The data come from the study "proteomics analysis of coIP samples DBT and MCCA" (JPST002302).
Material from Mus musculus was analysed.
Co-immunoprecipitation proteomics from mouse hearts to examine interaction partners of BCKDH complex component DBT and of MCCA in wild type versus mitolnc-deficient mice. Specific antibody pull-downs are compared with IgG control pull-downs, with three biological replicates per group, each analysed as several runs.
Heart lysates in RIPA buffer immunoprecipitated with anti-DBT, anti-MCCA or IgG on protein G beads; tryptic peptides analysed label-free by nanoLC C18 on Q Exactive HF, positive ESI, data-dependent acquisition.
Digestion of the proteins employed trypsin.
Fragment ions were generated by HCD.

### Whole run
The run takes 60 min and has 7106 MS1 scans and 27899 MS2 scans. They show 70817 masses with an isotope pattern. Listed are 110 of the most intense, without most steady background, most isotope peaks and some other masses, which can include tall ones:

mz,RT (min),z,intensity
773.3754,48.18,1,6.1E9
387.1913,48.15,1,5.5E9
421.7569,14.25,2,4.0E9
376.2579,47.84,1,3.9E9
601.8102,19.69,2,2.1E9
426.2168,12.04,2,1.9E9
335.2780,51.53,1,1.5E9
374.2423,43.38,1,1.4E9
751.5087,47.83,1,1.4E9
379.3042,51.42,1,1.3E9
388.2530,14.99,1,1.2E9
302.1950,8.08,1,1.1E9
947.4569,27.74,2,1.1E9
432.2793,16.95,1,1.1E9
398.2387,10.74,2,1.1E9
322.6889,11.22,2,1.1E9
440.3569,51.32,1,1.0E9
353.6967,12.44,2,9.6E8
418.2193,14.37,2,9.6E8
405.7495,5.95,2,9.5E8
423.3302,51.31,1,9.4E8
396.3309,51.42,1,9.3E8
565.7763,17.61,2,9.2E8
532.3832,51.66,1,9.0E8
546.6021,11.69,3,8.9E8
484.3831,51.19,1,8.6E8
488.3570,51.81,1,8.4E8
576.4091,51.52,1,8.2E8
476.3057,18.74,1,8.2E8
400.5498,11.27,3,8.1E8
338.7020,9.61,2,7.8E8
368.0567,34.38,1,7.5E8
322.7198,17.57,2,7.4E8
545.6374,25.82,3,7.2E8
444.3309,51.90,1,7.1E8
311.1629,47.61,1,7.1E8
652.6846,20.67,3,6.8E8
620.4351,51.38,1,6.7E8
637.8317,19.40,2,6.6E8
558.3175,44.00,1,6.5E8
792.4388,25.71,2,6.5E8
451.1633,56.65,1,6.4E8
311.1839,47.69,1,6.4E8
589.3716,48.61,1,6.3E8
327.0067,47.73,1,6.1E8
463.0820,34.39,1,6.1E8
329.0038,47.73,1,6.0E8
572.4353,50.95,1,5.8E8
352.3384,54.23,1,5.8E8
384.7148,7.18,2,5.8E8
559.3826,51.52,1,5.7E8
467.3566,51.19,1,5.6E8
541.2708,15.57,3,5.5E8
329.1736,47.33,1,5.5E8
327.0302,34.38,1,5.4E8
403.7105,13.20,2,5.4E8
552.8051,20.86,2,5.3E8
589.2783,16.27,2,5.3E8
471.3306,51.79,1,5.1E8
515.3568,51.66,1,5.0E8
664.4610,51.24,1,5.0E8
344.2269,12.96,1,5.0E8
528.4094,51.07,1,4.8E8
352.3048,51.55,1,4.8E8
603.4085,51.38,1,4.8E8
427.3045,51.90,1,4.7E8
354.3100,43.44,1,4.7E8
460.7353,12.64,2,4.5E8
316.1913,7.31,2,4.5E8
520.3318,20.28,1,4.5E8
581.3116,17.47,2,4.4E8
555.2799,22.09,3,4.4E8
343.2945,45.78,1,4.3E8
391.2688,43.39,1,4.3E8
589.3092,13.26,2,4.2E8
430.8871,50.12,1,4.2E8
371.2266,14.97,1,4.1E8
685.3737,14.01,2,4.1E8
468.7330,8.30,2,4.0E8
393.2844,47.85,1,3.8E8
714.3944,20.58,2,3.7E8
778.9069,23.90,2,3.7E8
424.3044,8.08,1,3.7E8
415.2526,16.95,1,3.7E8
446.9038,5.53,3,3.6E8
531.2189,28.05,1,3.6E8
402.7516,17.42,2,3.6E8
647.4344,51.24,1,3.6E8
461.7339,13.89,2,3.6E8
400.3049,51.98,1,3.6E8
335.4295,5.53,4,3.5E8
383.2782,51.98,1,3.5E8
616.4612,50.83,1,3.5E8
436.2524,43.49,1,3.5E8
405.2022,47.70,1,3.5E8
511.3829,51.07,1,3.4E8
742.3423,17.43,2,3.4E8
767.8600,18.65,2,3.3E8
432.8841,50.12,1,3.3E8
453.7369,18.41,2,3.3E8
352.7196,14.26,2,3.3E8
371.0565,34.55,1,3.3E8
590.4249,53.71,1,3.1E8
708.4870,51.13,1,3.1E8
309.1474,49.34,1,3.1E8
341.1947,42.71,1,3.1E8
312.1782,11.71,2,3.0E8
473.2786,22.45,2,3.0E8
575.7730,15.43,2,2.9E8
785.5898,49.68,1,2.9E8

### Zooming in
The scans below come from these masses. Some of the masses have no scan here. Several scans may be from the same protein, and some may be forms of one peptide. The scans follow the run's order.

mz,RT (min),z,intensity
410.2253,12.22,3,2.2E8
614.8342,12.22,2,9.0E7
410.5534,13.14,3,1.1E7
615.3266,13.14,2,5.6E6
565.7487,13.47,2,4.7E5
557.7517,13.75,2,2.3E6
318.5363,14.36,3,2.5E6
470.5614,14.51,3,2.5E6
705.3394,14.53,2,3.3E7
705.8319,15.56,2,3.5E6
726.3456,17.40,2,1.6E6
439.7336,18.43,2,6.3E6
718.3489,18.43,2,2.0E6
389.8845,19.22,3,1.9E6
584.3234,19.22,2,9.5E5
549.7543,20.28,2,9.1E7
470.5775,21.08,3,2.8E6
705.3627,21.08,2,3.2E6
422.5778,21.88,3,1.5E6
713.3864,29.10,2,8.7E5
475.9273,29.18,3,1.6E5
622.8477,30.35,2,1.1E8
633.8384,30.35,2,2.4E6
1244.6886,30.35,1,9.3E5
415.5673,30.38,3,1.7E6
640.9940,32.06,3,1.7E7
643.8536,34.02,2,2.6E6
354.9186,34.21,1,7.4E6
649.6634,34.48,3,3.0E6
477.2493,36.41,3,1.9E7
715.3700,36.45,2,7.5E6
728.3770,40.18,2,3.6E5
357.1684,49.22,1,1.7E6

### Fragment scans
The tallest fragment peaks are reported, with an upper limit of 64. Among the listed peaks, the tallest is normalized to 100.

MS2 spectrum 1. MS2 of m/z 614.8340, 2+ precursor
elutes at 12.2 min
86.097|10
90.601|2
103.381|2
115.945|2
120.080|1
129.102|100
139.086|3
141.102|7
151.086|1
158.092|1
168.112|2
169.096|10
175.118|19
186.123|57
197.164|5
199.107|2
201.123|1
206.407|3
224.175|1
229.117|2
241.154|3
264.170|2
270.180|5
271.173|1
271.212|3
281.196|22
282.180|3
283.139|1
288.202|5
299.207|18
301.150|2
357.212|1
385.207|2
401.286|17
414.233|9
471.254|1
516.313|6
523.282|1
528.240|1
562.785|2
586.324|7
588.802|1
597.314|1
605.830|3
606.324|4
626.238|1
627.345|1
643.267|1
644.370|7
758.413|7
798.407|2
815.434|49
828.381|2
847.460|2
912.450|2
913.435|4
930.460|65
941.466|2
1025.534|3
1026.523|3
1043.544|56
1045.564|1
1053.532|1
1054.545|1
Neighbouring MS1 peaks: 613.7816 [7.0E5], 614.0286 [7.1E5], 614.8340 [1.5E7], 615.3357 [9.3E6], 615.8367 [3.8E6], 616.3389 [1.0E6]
Likeliest peptide: GKLDGNQDLIR
Certainty: 0.99
From: Isocitrate dehydrogenase [NADP], mitochondrial (Idh2, P54071)
Peaks accounted for:
mz,ion
86.097,L/I immonium
158.092,y1-17
168.112,b2-18
169.096,b2-17
175.118,y1
186.123,b2
201.123,internal LD-28
229.117,internal LD
271.173,y2-17
271.212,a3
281.196,b3-18
282.180,b3-17
288.202,y2
299.207,b3
357.212,internal KLD
401.286,y3
414.233,b4
471.254,b5
516.313,y4
586.324,y10(2+)
605.830,precursor-18(2+)
606.324,precursor-17(2+)
627.345,y5-17
644.370,y5
758.413,y6
798.407,y7-17
815.434,y7
828.381,b8
912.450,y8-18
913.435,y8-17
930.460,y8
941.466,b9
1025.534,y9-18
1026.523,y9-17
1043.544,y9
1054.545,b10

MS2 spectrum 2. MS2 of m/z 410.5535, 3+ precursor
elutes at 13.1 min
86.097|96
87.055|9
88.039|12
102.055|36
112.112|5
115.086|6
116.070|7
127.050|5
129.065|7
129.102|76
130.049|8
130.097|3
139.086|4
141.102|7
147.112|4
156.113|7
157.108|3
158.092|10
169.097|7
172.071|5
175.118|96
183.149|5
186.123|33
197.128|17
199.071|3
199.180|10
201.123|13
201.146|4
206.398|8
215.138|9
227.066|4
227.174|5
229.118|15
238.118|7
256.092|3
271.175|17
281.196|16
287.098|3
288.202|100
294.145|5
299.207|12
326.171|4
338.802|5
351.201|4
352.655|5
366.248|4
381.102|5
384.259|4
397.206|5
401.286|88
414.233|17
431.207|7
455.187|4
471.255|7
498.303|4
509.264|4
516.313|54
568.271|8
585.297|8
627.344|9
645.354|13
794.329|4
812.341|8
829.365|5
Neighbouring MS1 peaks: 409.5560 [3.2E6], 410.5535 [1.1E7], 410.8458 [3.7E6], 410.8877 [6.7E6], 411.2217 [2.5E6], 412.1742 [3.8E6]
Compared with scan 1, the neutral mass is about 0.99 Da heavier. Recurring here: scan 1's b2, b3, b4, b5, y1, y2, y3 and y4. Shifted by that mass: scan 1's b8 to 829.365, y5 to 645.354.
Likeliest peptide: GKLDGNQ[Deamidated]DLIR
Certainty: 0.98
From: Isocitrate dehydrogenase [NADP], mitochondrial (Idh2, P54071)
Peaks accounted for:
mz,ion
86.097,L/I immonium
87.055,N immonium
88.039,D immonium
141.102,b3-18(2+)
157.108,y1-18
158.092,y1-17
169.097,b2-17
172.071,internal GN
175.118,y1
186.123,b2
199.180,internal LI-28
201.123,internal LD-28
201.146,y3(2+)
227.174,internal LI
229.118,internal LD
271.175,y2-17
281.196,b3-18
287.098,internal DGN
288.202,y2
299.207,b3
384.259,y3-17
397.206,b4-17
401.286,y3
414.233,b4
471.255,b5
498.303,y4-18
516.313,y4
568.271,b6-17
585.297,b6
627.344,y5-18
645.354,y5
812.341,b8-17
829.365,b8

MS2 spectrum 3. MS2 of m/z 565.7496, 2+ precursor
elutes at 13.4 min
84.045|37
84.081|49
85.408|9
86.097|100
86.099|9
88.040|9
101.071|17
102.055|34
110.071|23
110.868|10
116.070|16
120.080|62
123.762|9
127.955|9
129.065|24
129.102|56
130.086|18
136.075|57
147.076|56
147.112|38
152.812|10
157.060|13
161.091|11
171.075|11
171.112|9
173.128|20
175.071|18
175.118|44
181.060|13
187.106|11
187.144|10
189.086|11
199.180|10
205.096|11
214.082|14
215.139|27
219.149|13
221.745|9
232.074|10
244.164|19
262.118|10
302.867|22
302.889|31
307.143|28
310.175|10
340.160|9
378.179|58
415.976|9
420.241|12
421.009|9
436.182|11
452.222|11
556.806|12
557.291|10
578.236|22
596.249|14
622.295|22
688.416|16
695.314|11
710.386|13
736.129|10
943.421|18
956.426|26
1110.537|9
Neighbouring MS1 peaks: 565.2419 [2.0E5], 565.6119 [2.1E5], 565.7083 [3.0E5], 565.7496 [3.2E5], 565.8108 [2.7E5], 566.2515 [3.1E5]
Likeliest peptide: SSGGFVW[Dioxidation]AC[Carbamidomethyl]K
Certainty: 0.90
From: Isocitrate dehydrogenase [NADP], mitochondrial (Idh2, P54071)
Peaks accounted for:
mz,ion
84.081,K-17 immonium
120.080,F immonium
129.102,y1-18
130.086,y1-17
147.076,a2
147.112,y1
157.060,b2-18
175.071,b2
214.082,b3-18
262.118,internal GGF
307.143,y2
378.179,y3
436.182,b5
578.236,y4-18
596.249,y4
695.314,y5
956.426,y8

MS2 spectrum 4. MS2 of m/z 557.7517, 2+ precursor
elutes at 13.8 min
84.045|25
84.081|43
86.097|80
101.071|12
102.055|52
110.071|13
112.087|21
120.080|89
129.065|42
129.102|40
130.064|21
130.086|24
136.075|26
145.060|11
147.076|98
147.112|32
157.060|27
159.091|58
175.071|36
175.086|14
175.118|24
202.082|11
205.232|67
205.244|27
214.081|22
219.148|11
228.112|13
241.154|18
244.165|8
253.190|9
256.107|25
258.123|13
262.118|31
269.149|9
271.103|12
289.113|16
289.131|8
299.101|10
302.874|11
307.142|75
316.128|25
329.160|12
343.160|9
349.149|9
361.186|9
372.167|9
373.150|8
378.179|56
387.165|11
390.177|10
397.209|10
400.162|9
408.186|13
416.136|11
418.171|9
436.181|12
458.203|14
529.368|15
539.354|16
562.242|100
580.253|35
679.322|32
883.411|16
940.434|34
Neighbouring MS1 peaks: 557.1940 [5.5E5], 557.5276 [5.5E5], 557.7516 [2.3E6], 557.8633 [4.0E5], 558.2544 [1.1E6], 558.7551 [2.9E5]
Compared with scan 3, the neutral mass is about 16.00 Da lighter. Shared peaks include that scan's b2, b5, y1, y2 and y3. Shifted by that mass: scan 3's y4 to 580.253, y5 to 679.322, y8 to 940.434.
Likeliest peptide: SSGGFVW[Oxidation]AC[Carbamidomethyl]K
Certainty: 0.90
From: Isocitrate dehydrogenase [NADP], mitochondrial (Idh2, P54071)
Peaks accounted for:
mz,ion
84.081,K-17 immonium
120.080,F immonium
129.102,y1-18
130.086,y1-17
145.060,internal SG
147.076,a2
147.112,y1
157.060,b2-18
159.091,W immonium
175.071,b2
202.082,internal SGG
214.081,b3-18
262.118,internal GGF
271.103,b4-18
289.113,b4
289.131,y2-18
307.142,y2
349.149,internal SGGF
361.186,internal GGFV
378.179,y3
408.186,a5
418.171,b5-18
436.181,b5
562.242,y4-18
580.253,y4
679.322,y5
883.411,y7
940.434,y8

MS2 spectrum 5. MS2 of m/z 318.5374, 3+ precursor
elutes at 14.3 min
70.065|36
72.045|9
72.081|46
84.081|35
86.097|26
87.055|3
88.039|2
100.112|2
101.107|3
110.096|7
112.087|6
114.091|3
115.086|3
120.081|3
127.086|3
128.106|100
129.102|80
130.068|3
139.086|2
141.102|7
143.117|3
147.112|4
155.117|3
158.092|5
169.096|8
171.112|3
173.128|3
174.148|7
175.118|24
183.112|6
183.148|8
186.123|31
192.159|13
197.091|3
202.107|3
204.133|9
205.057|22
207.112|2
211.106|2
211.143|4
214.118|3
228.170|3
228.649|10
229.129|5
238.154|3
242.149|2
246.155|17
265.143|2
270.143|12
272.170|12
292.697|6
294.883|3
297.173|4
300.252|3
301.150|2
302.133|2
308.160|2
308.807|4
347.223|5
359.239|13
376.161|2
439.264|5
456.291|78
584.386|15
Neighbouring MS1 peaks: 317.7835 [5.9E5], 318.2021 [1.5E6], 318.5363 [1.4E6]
Likeliest peptide: KVNRALPR
Certainty: 0.95
From: DNA polymerase epsilon catalytic subunit A (Pole, Q9WVF7)
Peaks accounted for:
mz,ion
70.065,P immonium
72.081,V immonium
84.081,K-17 immonium
86.097,L/I immonium
87.055,N immonium
101.107,a1
112.087,R-17 immonium
158.092,y1-17
175.118,y1
211.143,b2-17
228.170,b2
228.649,y4(2+)
272.170,y2
439.264,y4-17
456.291,y4

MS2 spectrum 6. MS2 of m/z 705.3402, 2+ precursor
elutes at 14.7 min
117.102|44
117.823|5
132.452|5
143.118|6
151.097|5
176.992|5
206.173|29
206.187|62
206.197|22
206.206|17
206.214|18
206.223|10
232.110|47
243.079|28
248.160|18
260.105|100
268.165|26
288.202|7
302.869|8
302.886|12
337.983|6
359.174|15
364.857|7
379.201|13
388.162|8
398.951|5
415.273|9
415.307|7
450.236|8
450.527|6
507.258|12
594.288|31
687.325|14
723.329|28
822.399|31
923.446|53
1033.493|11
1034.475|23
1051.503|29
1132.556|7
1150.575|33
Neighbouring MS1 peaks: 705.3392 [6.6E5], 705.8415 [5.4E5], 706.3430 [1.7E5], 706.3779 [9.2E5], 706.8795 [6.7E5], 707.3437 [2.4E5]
Likeliest peptide: VC[Carbamidomethyl]VQTVESGAMTK
Certainty: 0.99
From: Isocitrate dehydrogenase [NADP], mitochondrial (Idh2, P54071)
Peaks accounted for:
mz,ion
232.110,a2
248.160,y2
260.105,b2
359.174,b3
379.201,y3
388.162,internal C[Carbamidomethyl]VQ
450.236,y4
507.258,y5
594.288,y6
723.329,y7
822.399,y8
923.446,y9
1033.493,y10-18
1034.475,y10-17
1051.503,y10
1132.556,y11-18
1150.575,y11

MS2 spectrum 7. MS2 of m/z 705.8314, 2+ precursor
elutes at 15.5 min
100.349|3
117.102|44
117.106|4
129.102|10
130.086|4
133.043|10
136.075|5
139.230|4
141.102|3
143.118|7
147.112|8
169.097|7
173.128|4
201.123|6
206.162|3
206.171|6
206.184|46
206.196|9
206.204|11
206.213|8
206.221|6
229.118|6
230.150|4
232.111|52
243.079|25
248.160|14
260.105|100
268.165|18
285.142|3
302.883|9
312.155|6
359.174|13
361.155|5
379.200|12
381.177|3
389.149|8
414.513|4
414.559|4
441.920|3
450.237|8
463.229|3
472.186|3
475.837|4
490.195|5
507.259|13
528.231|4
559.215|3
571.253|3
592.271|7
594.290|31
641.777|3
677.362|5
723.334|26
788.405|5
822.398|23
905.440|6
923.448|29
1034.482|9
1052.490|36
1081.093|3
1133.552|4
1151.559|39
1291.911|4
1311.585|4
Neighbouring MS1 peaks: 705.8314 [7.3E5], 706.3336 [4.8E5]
Relative to scan 6, this peptide measures about 0.98 Da heavier. Shared peaks include scan 6's y2, y3, y4, y5, y6, y7, y8 and y9. Moved by the same mass: that scan's y10 to 1052.490, y11 to 1151.559.
Likeliest peptide: VC[Carbamidomethyl]VQ[Deamidated]TVESGAMTK
Certainty: 0.99
From: Isocitrate dehydrogenase [NADP], mitochondrial (Idh2, P54071)
Peaks accounted for:
mz,ion
129.102,y1-18
130.086,y1-17
133.043,C(cam) immonium
147.112,y1
173.128,internal TV-28
201.123,internal TV
229.118,internal VQ[Deamidated]
230.150,y2-18
232.111,a2
248.160,y2
260.105,b2
359.174,b3
361.155,internal GAMT
379.200,y3
389.149,internal C[Carbamidomethyl]VQ[Deamidated]
450.237,y4
490.195,internal C[Carbamidomethyl]VQ[Deamidated]T
507.259,y5
571.253,b5-18
594.290,y6
723.334,y7
822.398,y8
905.440,y9-18
923.448,y9
1034.482,y10-18
1052.490,y10
1133.552,y11-18
1151.559,y11
1311.585,y12

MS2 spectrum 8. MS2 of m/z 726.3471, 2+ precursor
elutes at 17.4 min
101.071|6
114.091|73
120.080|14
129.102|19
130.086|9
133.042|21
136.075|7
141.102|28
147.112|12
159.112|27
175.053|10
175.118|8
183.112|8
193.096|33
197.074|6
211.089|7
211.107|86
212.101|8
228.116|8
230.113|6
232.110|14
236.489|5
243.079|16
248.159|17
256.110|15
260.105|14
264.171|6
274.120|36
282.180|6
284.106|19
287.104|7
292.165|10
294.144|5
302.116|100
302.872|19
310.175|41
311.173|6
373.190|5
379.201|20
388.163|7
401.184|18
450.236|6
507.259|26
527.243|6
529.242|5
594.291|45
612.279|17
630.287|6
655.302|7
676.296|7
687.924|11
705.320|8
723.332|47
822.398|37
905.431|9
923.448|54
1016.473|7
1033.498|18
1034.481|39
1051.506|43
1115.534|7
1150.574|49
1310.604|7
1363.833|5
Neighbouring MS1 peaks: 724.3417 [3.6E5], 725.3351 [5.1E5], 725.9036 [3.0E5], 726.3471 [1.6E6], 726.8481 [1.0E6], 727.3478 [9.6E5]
Against scan 6, the neutral mass is about 42.01 Da heavier. The peaks in common include that scan's y4, y5, y6, y7, y8, y9, y10 and y11. Shifted by that mass: that scan's b2 to 302.116, b3 to 401.184.
Likeliest peptide: [Acetyl]-VC[Carbamidomethyl]VQTVESGAMTK
Certainty: 0.85
From: Isocitrate dehydrogenase [NADP], mitochondrial (Idh2, P54071)
Peaks accounted for:
mz,ion
101.071,Q immonium
114.091,a1
129.102,y1-18
130.086,y1-17
133.042,C(cam) immonium
147.112,y1
212.101,internal QT-18
230.113,internal QT
232.110,internal C[Carbamidomethyl]V-28
248.159,y2
260.105,internal C[Carbamidomethyl]V
274.120,a2
284.106,b2-18
302.116,b2
373.190,a3
379.201,y3
388.163,internal C[Carbamidomethyl]VQ
401.184,b3
450.236,y4
507.259,y5
529.242,b4
594.291,y6
612.279,b5-18
630.287,b5
705.320,y7-18
723.332,y7
822.398,y8
905.431,y9-18
923.448,y9
1033.498,y10-18
1034.481,y10-17
1051.506,y10
1150.574,y11
1310.604,y12

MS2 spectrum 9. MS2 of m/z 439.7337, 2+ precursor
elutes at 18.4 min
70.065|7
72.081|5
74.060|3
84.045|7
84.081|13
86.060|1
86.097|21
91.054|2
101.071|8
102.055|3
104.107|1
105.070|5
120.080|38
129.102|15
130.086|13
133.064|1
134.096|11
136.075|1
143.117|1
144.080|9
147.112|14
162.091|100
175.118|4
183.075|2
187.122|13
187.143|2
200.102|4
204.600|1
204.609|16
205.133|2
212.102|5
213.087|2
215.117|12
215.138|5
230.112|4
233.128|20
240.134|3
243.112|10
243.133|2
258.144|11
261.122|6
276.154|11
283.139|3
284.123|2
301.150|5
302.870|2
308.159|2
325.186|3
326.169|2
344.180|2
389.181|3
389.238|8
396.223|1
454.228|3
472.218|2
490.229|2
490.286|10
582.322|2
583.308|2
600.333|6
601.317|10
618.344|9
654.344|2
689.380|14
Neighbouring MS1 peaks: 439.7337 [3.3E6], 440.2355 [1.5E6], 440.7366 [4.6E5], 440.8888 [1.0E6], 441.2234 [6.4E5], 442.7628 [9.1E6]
Likeliest peptide: [Acetyl]-FAQTLEK
Certainty: 0.85
From: Isocitrate dehydrogenase [NADP], mitochondrial (Idh2, P54071)
Peaks accounted for:
mz,ion
74.060,T immonium
84.045,E-18 immonium
84.081,K-17 immonium
86.097,L/I immonium
101.071,Q immonium
102.055,E immonium
120.080,F immonium
129.102,y1-18
130.086,y1-17
147.112,y1
162.091,a1
187.143,internal TL-28
200.102,internal AQ
212.102,internal QT-18
215.138,internal TL
230.112,internal QT
233.128,a2
243.112,b2-18
243.133,internal LE
258.144,y2-18
261.122,b2
276.154,y2
283.139,internal AQT-18
301.150,internal AQT
326.169,internal TLE-18
344.180,internal TLE
389.181,b3
389.238,y3
472.218,b4-18
490.229,b4
490.286,y4
600.333,y5-18
601.317,y5-17
618.344,y5
689.380,y6

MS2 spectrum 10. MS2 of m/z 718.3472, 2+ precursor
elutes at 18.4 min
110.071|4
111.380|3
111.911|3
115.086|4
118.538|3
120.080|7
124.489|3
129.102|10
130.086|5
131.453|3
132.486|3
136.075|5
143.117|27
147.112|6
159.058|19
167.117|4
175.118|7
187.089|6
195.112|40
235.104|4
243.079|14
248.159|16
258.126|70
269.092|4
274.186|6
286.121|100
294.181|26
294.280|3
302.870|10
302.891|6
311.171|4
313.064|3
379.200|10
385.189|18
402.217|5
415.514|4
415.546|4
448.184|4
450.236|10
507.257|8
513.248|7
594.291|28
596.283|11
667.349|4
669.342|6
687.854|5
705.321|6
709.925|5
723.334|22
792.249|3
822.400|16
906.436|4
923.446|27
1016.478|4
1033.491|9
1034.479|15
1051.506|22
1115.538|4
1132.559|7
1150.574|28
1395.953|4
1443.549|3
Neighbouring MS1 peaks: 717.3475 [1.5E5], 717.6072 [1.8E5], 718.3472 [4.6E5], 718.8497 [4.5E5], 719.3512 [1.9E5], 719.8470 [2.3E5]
Compared with scan 6, the neutral mass is about 26.01 Da heavier. Shared peaks include that scan's y4, y5, y6, y7, y8, y9, y10 and y11. Moved by the same mass: that scan's b2 to 286.121, b3 to 385.189.
Likeliest peptide: [Delta:H(2)C(2)]-VC[Carbamidomethyl]VQTVESGAMTK
Certainty: 0.85
From: Isocitrate dehydrogenase [NADP], mitochondrial (Idh2, P54071)
Peaks accounted for:
mz,ion
129.102,y1-18
130.086,y1-17
147.112,y1
248.159,y2
258.126,a2
286.121,b2
379.200,y3
385.189,b3
450.236,y4
507.257,y5
513.248,b4
594.291,y6
596.283,b5-18
705.321,y7-18
723.334,y7
822.400,y8
923.446,y9
1033.491,y10-18
1034.479,y10-17
1051.506,y10
1132.559,y11-18
1150.574,y11

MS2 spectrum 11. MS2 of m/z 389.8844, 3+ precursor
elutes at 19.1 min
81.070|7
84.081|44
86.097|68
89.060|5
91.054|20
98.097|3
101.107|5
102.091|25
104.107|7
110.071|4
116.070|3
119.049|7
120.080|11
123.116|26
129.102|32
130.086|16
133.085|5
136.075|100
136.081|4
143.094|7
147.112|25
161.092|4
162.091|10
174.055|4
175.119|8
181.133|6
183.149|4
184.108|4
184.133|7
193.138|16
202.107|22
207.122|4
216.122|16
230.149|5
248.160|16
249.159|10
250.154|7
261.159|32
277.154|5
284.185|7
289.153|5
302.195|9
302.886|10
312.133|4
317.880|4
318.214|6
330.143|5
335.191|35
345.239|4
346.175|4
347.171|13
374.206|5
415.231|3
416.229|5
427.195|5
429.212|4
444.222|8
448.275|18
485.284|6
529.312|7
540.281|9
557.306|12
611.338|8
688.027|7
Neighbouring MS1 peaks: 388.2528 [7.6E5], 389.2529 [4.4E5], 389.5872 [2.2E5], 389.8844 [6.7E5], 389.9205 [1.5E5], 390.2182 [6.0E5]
Likeliest peptide: KW[Dioxidation]PLYLSTK
Certainty: 0.85
From: Isocitrate dehydrogenase [NADP], mitochondrial (Idh2, P54071)
Peaks accounted for:
mz,ion
84.081,K-17 immonium
86.097,L/I immonium
101.107,a1
116.070,y2-17(2+)
129.102,y1-18
130.086,y1-17
136.075,Y immonium
147.112,y1
230.149,y2-18
248.160,y2
249.159,internal LY-28
277.154,internal LY
330.143,b2-17
335.191,y3
347.171,b2
374.206,internal PLY
416.229,a3
427.195,b3-17
429.212,internal W[Dioxidation]PL
444.222,b3
448.275,y4
529.312,a4
540.281,b4-17
557.306,b4
611.338,y5

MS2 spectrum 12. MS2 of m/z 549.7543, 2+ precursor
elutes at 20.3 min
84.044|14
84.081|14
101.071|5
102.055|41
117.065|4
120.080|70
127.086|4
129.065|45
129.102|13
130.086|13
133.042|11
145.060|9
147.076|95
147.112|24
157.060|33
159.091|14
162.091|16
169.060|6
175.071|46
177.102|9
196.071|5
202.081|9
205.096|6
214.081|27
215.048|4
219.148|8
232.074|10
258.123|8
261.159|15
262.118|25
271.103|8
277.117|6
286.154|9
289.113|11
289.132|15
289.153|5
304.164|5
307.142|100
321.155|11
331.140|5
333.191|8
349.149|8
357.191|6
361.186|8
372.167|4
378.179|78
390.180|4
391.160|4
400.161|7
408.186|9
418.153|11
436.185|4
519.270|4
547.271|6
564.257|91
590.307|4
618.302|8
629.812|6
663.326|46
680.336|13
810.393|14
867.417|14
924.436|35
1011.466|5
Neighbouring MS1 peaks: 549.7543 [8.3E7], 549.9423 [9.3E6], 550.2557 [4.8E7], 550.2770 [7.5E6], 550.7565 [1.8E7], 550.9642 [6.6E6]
Against scan 4, the neutral mass is about 15.99 Da lighter. The peaks in common include that scan's b2, b4, b5, y1, y2 and y3. Moved by the same mass: scan 4's y4 to 564.257, y5 to 663.326, y7 to 867.417, y8 to 924.436.
Likeliest peptide: SSGGFVWAC[Carbamidomethyl]K
Certainty: 0.99
From: Isocitrate dehydrogenase [NADP], mitochondrial (Idh2, P54071)
Peaks accounted for:
mz,ion
84.081,K-17 immonium
117.065,internal SG-28
120.080,F immonium
129.102,y1-18
130.086,y1-17
133.042,C(cam) immonium
145.060,internal SG
147.076,a2
147.112,y1
157.060,b2-18
159.091,W immonium
175.071,b2
177.102,internal GF-28
202.081,internal SGG
205.096,internal GF
214.081,b3-18
232.074,internal AC[Carbamidomethyl]
258.123,internal WA
262.118,internal GGF
271.103,b4-18
286.154,internal VW
289.113,b4
289.132,y2-18
304.164,internal GFV
307.142,y2
349.149,internal SGGF
357.191,internal VWA
361.186,internal GGFV
378.179,y3
408.186,a5
418.153,internal WAC[Carbamidomethyl]
436.185,b5
564.257,y4
663.326,y5
810.393,y6
867.417,y7
924.436,y8
1011.466,y9

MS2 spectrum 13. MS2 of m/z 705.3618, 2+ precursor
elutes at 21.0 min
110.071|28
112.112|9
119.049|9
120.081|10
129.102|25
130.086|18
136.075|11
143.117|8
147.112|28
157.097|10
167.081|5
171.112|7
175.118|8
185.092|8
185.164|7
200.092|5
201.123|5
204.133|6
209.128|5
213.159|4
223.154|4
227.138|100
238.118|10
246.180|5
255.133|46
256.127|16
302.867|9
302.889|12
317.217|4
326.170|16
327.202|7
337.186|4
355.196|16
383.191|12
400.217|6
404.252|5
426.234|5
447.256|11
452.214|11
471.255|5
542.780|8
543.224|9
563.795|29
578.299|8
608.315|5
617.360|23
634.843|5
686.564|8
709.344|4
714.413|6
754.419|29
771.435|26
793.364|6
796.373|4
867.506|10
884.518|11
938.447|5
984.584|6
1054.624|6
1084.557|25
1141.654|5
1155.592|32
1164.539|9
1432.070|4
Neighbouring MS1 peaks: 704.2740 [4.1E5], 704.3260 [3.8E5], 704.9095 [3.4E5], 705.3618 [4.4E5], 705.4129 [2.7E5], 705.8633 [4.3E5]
Likeliest peptide: [Delta:H(2)C(2)]-DLAGC[Carbamidomethyl]IHGLSNVK
Certainty: 0.85
From: Isocitrate dehydrogenase [NADP], mitochondrial (Idh2, P54071)
Peaks accounted for:
mz,ion
110.071,H immonium
129.102,y1-18
130.086,y1-17
143.117,internal GL-28
147.112,y1
171.112,internal GL
201.123,internal LS
227.138,a2
246.180,y2
255.133,b2
326.170,b3
355.196,a4
383.191,b4
447.256,y4
542.780,y10(2+)
543.224,b5
578.299,y11(2+)
617.360,y6
634.843,y12(2+)
754.419,y7
793.364,b7
867.506,y8
1084.557,y10
1155.592,y11
1164.539,b11

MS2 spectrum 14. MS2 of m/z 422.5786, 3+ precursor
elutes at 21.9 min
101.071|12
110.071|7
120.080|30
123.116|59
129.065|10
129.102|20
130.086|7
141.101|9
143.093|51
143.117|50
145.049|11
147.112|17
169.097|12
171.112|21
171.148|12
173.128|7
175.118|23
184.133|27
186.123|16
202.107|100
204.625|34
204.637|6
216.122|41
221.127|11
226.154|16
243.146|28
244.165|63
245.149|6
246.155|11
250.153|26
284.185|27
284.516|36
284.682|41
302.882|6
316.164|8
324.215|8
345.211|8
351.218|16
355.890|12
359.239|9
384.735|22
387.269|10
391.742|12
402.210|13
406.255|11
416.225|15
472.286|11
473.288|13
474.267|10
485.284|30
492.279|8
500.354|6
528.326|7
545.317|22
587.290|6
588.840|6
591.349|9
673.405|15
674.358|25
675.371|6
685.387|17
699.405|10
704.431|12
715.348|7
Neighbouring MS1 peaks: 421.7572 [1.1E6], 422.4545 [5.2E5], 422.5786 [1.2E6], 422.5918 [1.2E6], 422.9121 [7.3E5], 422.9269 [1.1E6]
Likeliest peptide: AGTFK[Carbamidomethyl]LVFTPK
Certainty: 0.70
From: Isocitrate dehydrogenase [NADP], mitochondrial (Idh2, P54071), if the peptide is right
Peaks accounted for:
mz,ion
101.071,a2
120.080,F immonium
129.065,b2
129.102,y1-18
130.086,y1-17
147.112,y1
226.154,y2-18
244.165,y2
345.211,y3
474.267,y4-18
492.279,y4
588.840,y10-18(2+)
591.349,y5
704.431,y6

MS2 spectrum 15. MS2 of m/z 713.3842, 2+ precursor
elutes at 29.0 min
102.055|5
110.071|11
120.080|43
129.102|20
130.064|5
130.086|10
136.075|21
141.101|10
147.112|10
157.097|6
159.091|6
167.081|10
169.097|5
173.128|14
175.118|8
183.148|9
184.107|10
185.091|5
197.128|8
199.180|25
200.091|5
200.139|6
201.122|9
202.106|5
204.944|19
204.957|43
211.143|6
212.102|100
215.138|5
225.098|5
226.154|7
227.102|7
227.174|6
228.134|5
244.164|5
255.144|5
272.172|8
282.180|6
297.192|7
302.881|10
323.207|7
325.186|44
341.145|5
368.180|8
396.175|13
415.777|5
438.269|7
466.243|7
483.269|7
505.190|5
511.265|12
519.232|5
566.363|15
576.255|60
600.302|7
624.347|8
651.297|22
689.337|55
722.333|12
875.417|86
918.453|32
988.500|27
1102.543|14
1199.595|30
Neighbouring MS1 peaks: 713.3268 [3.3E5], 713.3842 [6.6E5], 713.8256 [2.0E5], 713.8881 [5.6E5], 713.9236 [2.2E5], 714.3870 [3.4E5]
Likeliest peptide: ILPNIWLGSC[Carbamidomethyl]PR
Certainty: 0.99
From: Laforin (Epm2a, Q9WUA5)
Peaks accounted for:
mz,ion
159.091,W immonium
175.118,y1
199.180,a2
227.174,b2
255.144,y2-17
272.172,y2
325.186,internal LPN
438.269,b4
511.265,internal PNIW
519.232,y4
576.255,y5
600.302,y10(2+)
624.347,internal PNIWL
689.337,y6
875.417,y7
988.500,y8
1102.543,y9
1199.595,y10

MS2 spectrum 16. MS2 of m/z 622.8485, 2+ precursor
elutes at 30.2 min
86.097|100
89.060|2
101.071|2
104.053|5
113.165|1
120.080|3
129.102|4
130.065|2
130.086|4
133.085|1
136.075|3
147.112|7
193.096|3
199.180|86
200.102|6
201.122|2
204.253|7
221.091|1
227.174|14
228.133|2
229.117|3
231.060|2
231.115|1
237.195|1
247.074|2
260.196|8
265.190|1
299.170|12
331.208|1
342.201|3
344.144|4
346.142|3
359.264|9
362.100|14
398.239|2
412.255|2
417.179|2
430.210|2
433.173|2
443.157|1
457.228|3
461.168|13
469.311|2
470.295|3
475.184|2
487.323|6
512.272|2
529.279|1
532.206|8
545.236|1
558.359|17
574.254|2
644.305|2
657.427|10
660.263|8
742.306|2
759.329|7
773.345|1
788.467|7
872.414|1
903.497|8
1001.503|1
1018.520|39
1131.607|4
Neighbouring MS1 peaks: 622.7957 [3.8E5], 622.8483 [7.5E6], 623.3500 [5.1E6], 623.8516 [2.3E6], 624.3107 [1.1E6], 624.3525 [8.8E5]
Likeliest peptide: LIDDMVAQVLK
Certainty: 0.99
From: Isocitrate dehydrogenase [NADP], mitochondrial (Idh2, P54071)
Peaks accounted for:
mz,ion
86.097,L/I immonium
101.071,Q immonium
104.053,M immonium
129.102,y1-18
130.086,y1-17
147.112,y1
199.180,a2
200.102,internal AQ
201.122,internal ID-28
227.174,b2
228.133,internal QV
229.117,internal ID
231.060,internal DD
231.115,internal MV
247.074,internal DM
260.196,y2
299.170,internal VAQ
342.201,b3
344.144,internal IDD
346.142,internal DMV
359.264,y3
362.100,internal DDM
398.239,internal VAQV
412.255,internal AQVL
417.179,internal DMVA
430.210,internal MVAQ
457.228,b4
461.168,internal DDMV
469.311,y4-18
470.295,y4-17
475.184,internal IDDM
487.323,y4
558.359,y5
657.427,y6
788.467,y7
903.497,y8
1018.520,y9
1131.607,y10

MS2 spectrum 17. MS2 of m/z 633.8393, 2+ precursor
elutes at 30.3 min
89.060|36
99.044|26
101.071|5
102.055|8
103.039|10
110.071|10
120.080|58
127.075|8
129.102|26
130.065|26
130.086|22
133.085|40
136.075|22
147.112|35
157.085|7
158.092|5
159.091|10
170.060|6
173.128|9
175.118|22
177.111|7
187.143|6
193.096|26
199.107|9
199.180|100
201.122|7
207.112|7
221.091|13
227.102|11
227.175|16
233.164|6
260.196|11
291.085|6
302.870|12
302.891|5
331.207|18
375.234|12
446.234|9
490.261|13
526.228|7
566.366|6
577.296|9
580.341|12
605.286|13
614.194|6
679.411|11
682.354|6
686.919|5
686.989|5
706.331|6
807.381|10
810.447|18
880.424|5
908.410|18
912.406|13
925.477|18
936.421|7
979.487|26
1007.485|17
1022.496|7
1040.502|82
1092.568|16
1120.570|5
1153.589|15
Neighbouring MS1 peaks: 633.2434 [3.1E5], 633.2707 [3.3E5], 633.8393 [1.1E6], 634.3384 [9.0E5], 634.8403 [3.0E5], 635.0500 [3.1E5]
Likeliest peptide: no confident match

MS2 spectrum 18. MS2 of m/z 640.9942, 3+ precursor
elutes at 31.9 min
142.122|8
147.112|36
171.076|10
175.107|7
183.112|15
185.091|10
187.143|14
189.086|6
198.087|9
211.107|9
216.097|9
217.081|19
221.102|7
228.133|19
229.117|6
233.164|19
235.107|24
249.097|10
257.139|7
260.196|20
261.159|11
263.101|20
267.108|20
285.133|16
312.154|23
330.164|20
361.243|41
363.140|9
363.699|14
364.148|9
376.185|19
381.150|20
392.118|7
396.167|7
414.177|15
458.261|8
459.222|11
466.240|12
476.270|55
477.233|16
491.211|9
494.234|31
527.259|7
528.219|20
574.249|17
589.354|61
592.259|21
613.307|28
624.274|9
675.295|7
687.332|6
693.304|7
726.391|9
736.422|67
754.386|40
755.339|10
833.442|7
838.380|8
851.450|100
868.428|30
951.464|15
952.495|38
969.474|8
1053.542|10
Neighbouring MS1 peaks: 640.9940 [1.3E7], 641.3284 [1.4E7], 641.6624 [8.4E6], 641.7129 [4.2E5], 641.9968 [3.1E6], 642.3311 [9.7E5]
Likeliest peptide: LNEHFLNTTDFLDTIK
Certainty: 0.99
From: Isocitrate dehydrogenase [NADP], mitochondrial (Idh2, P54071)
Peaks accounted for:
mz,ion
147.112,y1
189.086,internal TD-28
198.087,internal NT-18
211.107,b2-17
216.097,internal NT
217.081,internal TD
228.133,b2
229.117,internal LD
233.164,internal FL-28
235.107,internal DF-28
249.097,internal EH-18
257.139,internal HF-28
260.196,y2
261.159,internal FL
263.101,internal DF
267.108,internal EH
285.133,internal HF
312.154,internal LDT-18
330.164,internal LDT
361.243,y3
363.140,internal NEH-18
364.148,internal TDF
376.185,internal DFL
381.150,internal NEH
396.167,internal EHF-18
414.177,internal EHF
458.261,y4-18
466.240,a4
476.270,y4
477.233,internal TDFL
491.211,internal DFLD
494.234,b4
527.259,internal EHFL
528.219,internal NEHF
589.354,y5
624.274,b5-17
726.391,a6
736.422,y6
754.386,b6
833.442,y7-18
851.450,y7
868.428,b7
951.464,b8-18
952.495,y8
969.474,b8
1053.542,y9

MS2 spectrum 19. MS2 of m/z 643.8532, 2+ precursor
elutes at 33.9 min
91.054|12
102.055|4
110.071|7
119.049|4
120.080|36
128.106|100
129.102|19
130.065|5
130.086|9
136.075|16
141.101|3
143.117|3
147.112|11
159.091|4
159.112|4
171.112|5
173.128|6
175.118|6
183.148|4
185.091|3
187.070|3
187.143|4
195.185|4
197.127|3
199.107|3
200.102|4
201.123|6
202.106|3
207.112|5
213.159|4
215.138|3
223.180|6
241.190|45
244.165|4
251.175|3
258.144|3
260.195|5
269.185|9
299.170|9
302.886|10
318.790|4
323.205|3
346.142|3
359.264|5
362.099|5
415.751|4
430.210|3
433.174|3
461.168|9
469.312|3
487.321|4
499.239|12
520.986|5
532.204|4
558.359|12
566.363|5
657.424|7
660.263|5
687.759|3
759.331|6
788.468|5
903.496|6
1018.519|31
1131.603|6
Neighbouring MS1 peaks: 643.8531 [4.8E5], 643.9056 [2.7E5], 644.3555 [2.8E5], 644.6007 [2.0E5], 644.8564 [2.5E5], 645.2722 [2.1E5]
Against scan 16, this peptide measures about 42.01 Da heavier. Recurring here: that scan's y3, y4, y5, y6, y7, y8, y9 and y10. Moved by the same mass: scan 16's b2 to 269.185, b4 to 499.239.
Likeliest peptide: [Acetyl]-LIDDMVAQVLK
Certainty: 0.90
From: Isocitrate dehydrogenase [NADP], mitochondrial (Idh2, P54071)
Peaks accounted for:
mz,ion
128.106,a1
129.102,y1-18
130.086,y1-17
143.117,internal VA-28
147.112,y1
171.112,internal VA
200.102,internal AQ
213.159,internal VL
241.190,a2
251.175,b2-18
260.195,y2
269.185,b2
299.170,internal VAQ
346.142,internal DMV
359.264,y3
362.099,internal DDM
430.210,internal MVAQ
461.168,internal DDMV
469.312,y4-18
487.321,y4
499.239,b4
558.359,y5
657.424,y6
788.468,y7
903.496,y8
1018.519,y9
1131.603,y10

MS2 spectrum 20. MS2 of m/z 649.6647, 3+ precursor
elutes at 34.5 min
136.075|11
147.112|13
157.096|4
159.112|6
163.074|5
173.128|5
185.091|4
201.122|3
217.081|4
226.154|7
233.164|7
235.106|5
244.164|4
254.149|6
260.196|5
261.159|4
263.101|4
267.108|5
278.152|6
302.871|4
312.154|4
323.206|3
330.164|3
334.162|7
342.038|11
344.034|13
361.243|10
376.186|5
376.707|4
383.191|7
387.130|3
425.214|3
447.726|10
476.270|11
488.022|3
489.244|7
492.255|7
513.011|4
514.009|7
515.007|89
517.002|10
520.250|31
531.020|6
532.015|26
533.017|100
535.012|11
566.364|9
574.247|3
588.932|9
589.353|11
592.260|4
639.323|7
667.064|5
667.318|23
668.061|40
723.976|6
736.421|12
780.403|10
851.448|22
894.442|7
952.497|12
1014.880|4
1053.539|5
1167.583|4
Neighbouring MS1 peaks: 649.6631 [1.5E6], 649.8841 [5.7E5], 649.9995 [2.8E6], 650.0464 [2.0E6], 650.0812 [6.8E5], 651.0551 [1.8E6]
Against scan 18, the neutral mass is about 26.01 Da heavier. Recurring here: scan 18's y2, y3, y4, y5, y6, y7, y8 and y9. Shifted by that mass: scan 18's b2 to 254.149, b4 to 520.250, b6 to 780.403, b7 to 894.442.
Likeliest peptide: [Delta:H(2)C(2)]-LNEHFLNTTDFLDTIK
Certainty: 0.90
From: Isocitrate dehydrogenase [NADP], mitochondrial (Idh2, P54071)
Peaks accounted for:
mz,ion
147.112,y1
226.154,a2
254.149,b2
260.196,y2
312.154,internal LDT-18
330.164,internal LDT
334.162,b5(2+)
361.243,y3
376.186,internal DFL
383.191,b3
447.726,b7(2+)
476.270,y4
489.244,b8-18(2+)
492.255,a4
520.250,b4
589.353,y5
639.323,a5
667.318,b5
736.421,y6
780.403,b6
851.448,y7
894.442,b7
952.497,y8
1053.539,y9
1167.583,y10

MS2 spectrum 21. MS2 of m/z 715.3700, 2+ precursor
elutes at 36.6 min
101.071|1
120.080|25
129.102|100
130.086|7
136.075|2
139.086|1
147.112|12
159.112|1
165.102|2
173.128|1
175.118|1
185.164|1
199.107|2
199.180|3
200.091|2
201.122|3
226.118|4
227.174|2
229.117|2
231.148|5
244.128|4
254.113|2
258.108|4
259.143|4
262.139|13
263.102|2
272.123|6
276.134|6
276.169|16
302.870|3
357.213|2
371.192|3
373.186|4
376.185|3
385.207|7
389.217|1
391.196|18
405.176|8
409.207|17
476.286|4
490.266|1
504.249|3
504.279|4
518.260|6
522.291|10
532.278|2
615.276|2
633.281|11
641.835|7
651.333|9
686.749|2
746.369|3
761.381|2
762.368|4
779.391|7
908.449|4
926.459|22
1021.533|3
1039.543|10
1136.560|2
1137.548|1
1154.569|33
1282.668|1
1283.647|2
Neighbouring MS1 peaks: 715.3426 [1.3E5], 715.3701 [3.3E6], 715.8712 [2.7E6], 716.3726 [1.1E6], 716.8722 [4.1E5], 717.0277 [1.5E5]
Likeliest peptide: FKDIFQEIFDK
Certainty: 0.99
From: Isocitrate dehydrogenase [NADP], mitochondrial (Idh2, P54071)
Peaks accounted for:
mz,ion
101.071,Q immonium
120.080,F immonium
129.102,y1-18
130.086,y1-17
147.112,y1
201.122,internal DI-28
229.117,internal DI
244.128,y2-18
258.108,internal QE
259.143,b2-17
262.139,y2
263.102,internal FD
276.134,internal FQ
276.169,b2
357.213,internal KDI
371.192,internal QEI
373.186,b3-18
376.185,internal DIF
389.217,internal IFQ
391.196,b3
405.176,internal FQE
409.207,y3
476.286,a4
504.279,b4
518.260,internal IFQE
522.291,y4
641.835,y10(2+)
651.333,y5
761.381,y6-18
779.391,y6
908.449,b7
926.459,y7
1021.533,b8
1039.543,y8
1136.560,y9-18
1137.548,y9-17
1154.569,y9
1282.668,y10

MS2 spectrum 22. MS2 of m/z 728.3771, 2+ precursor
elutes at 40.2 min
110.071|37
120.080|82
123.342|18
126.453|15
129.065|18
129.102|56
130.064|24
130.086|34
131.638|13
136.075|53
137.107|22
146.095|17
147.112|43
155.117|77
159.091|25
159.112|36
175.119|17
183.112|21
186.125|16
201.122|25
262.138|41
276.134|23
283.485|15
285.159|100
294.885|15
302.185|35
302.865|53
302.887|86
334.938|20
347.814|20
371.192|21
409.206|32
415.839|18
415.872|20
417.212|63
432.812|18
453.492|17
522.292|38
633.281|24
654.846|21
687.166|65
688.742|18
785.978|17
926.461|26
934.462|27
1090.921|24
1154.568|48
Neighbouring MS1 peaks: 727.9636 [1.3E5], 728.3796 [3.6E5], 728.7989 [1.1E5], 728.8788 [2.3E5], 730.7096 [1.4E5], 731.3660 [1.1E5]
Relative to scan 21, this peptide measures about 26.01 Da heavier. Recurring here: that scan's y1, y2, y3, y4, y7 and y9. Moved by the same mass: scan 21's b2 to 302.185, b3 to 417.212, b7 to 934.462.
Likeliest peptide: [Delta:H(2)C(2)]-FKDIFQEIFDK
Certainty: 0.70
From: Isocitrate dehydrogenase [NADP], mitochondrial (Idh2, P54071), if the peptide is right
Peaks accounted for:
mz,ion
120.080,F immonium
129.102,y1-18
130.086,y1-17
146.095,a1
147.112,y1
262.138,y2
285.159,b2-17
302.185,b2
371.192,internal QEI
409.206,y3
417.212,b3
522.292,y4
926.461,y7
934.462,b7
1154.568,y9

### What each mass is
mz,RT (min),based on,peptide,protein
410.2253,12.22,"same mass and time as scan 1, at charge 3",GKLDGNQDLIR,Idh2
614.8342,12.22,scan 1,GKLDGNQDLIR,Idh2
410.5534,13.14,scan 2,GKLDGNQ[Deamidated]DLIR,Idh2
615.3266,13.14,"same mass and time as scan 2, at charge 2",GKLDGNQ[Deamidated]DLIR,Idh2
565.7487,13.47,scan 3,SSGGFVW[Dioxidation]AC[Carbamidomethyl]K,Idh2
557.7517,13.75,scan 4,SSGGFVW[Oxidation]AC[Carbamidomethyl]K,Idh2
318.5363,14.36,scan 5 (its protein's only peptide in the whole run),KVNRALPR,Pole (rests on one peptide)
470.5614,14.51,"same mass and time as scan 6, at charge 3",VC[Carbamidomethyl]VQTVESGAMTK,Idh2
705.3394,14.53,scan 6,VC[Carbamidomethyl]VQTVESGAMTK,Idh2
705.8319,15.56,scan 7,VC[Carbamidomethyl]VQ[Deamidated]TVESGAMTK,Idh2
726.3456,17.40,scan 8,[Acetyl]-VC[Carbamidomethyl]VQTVESGAMTK,Idh2
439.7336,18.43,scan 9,[Acetyl]-FAQTLEK,Idh2
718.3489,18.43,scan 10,[Delta:H(2)C(2)]-VC[Carbamidomethyl]VQTVESGAMTK,Idh2
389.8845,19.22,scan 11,KW[Dioxidation]PLYLSTK,Idh2
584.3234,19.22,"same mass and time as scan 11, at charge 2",KW[Dioxidation]PLYLSTK,Idh2
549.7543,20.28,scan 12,SSGGFVWAC[Carbamidomethyl]K,Idh2
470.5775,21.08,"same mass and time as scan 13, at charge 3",[Delta:H(2)C(2)]-DLAGC[Carbamidomethyl]IHGLSNVK,Idh2
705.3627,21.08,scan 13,[Delta:H(2)C(2)]-DLAGC[Carbamidomethyl]IHGLSNVK,Idh2
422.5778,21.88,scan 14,AGTFK[Carbamidomethyl]LVFTPK (uncertain),"Idh2, if the peptide is right"
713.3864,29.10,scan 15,ILPNIWLGSC[Carbamidomethyl]PR,Epm2a
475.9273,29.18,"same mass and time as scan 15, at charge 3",ILPNIWLGSC[Carbamidomethyl]PR,Epm2a
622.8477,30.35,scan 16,LIDDMVAQVLK,Idh2
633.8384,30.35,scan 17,not assigned,-
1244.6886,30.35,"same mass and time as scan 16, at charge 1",LIDDMVAQVLK,Idh2
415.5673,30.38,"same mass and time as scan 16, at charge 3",LIDDMVAQVLK,Idh2
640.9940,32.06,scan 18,LNEHFLNTTDFLDTIK,Idh2
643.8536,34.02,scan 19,[Acetyl]-LIDDMVAQVLK,Idh2
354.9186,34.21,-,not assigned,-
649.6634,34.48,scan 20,[Delta:H(2)C(2)]-LNEHFLNTTDFLDTIK,Idh2
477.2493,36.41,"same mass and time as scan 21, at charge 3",FKDIFQEIFDK,Idh2
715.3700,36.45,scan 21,FKDIFQEIFDK,Idh2
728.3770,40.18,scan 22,[Delta:H(2)C(2)]-FKDIFQEIFDK (uncertain),"Idh2, if the peptide is right"
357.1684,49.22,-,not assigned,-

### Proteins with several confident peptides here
- Scans 1, 2, 3, 4, 6, 7, 8, 9, 10, 11, 12, 13, 16, 18, 19, 20 and 21: 9 peptides of Isocitrate dehydrogenase [NADP], mitochondrial (Idh2, P54071). These scans cover residues 243-251, 262-272, 289-309 and 383-442 of its 452 residues. Scans 14 and 22 may belong here too.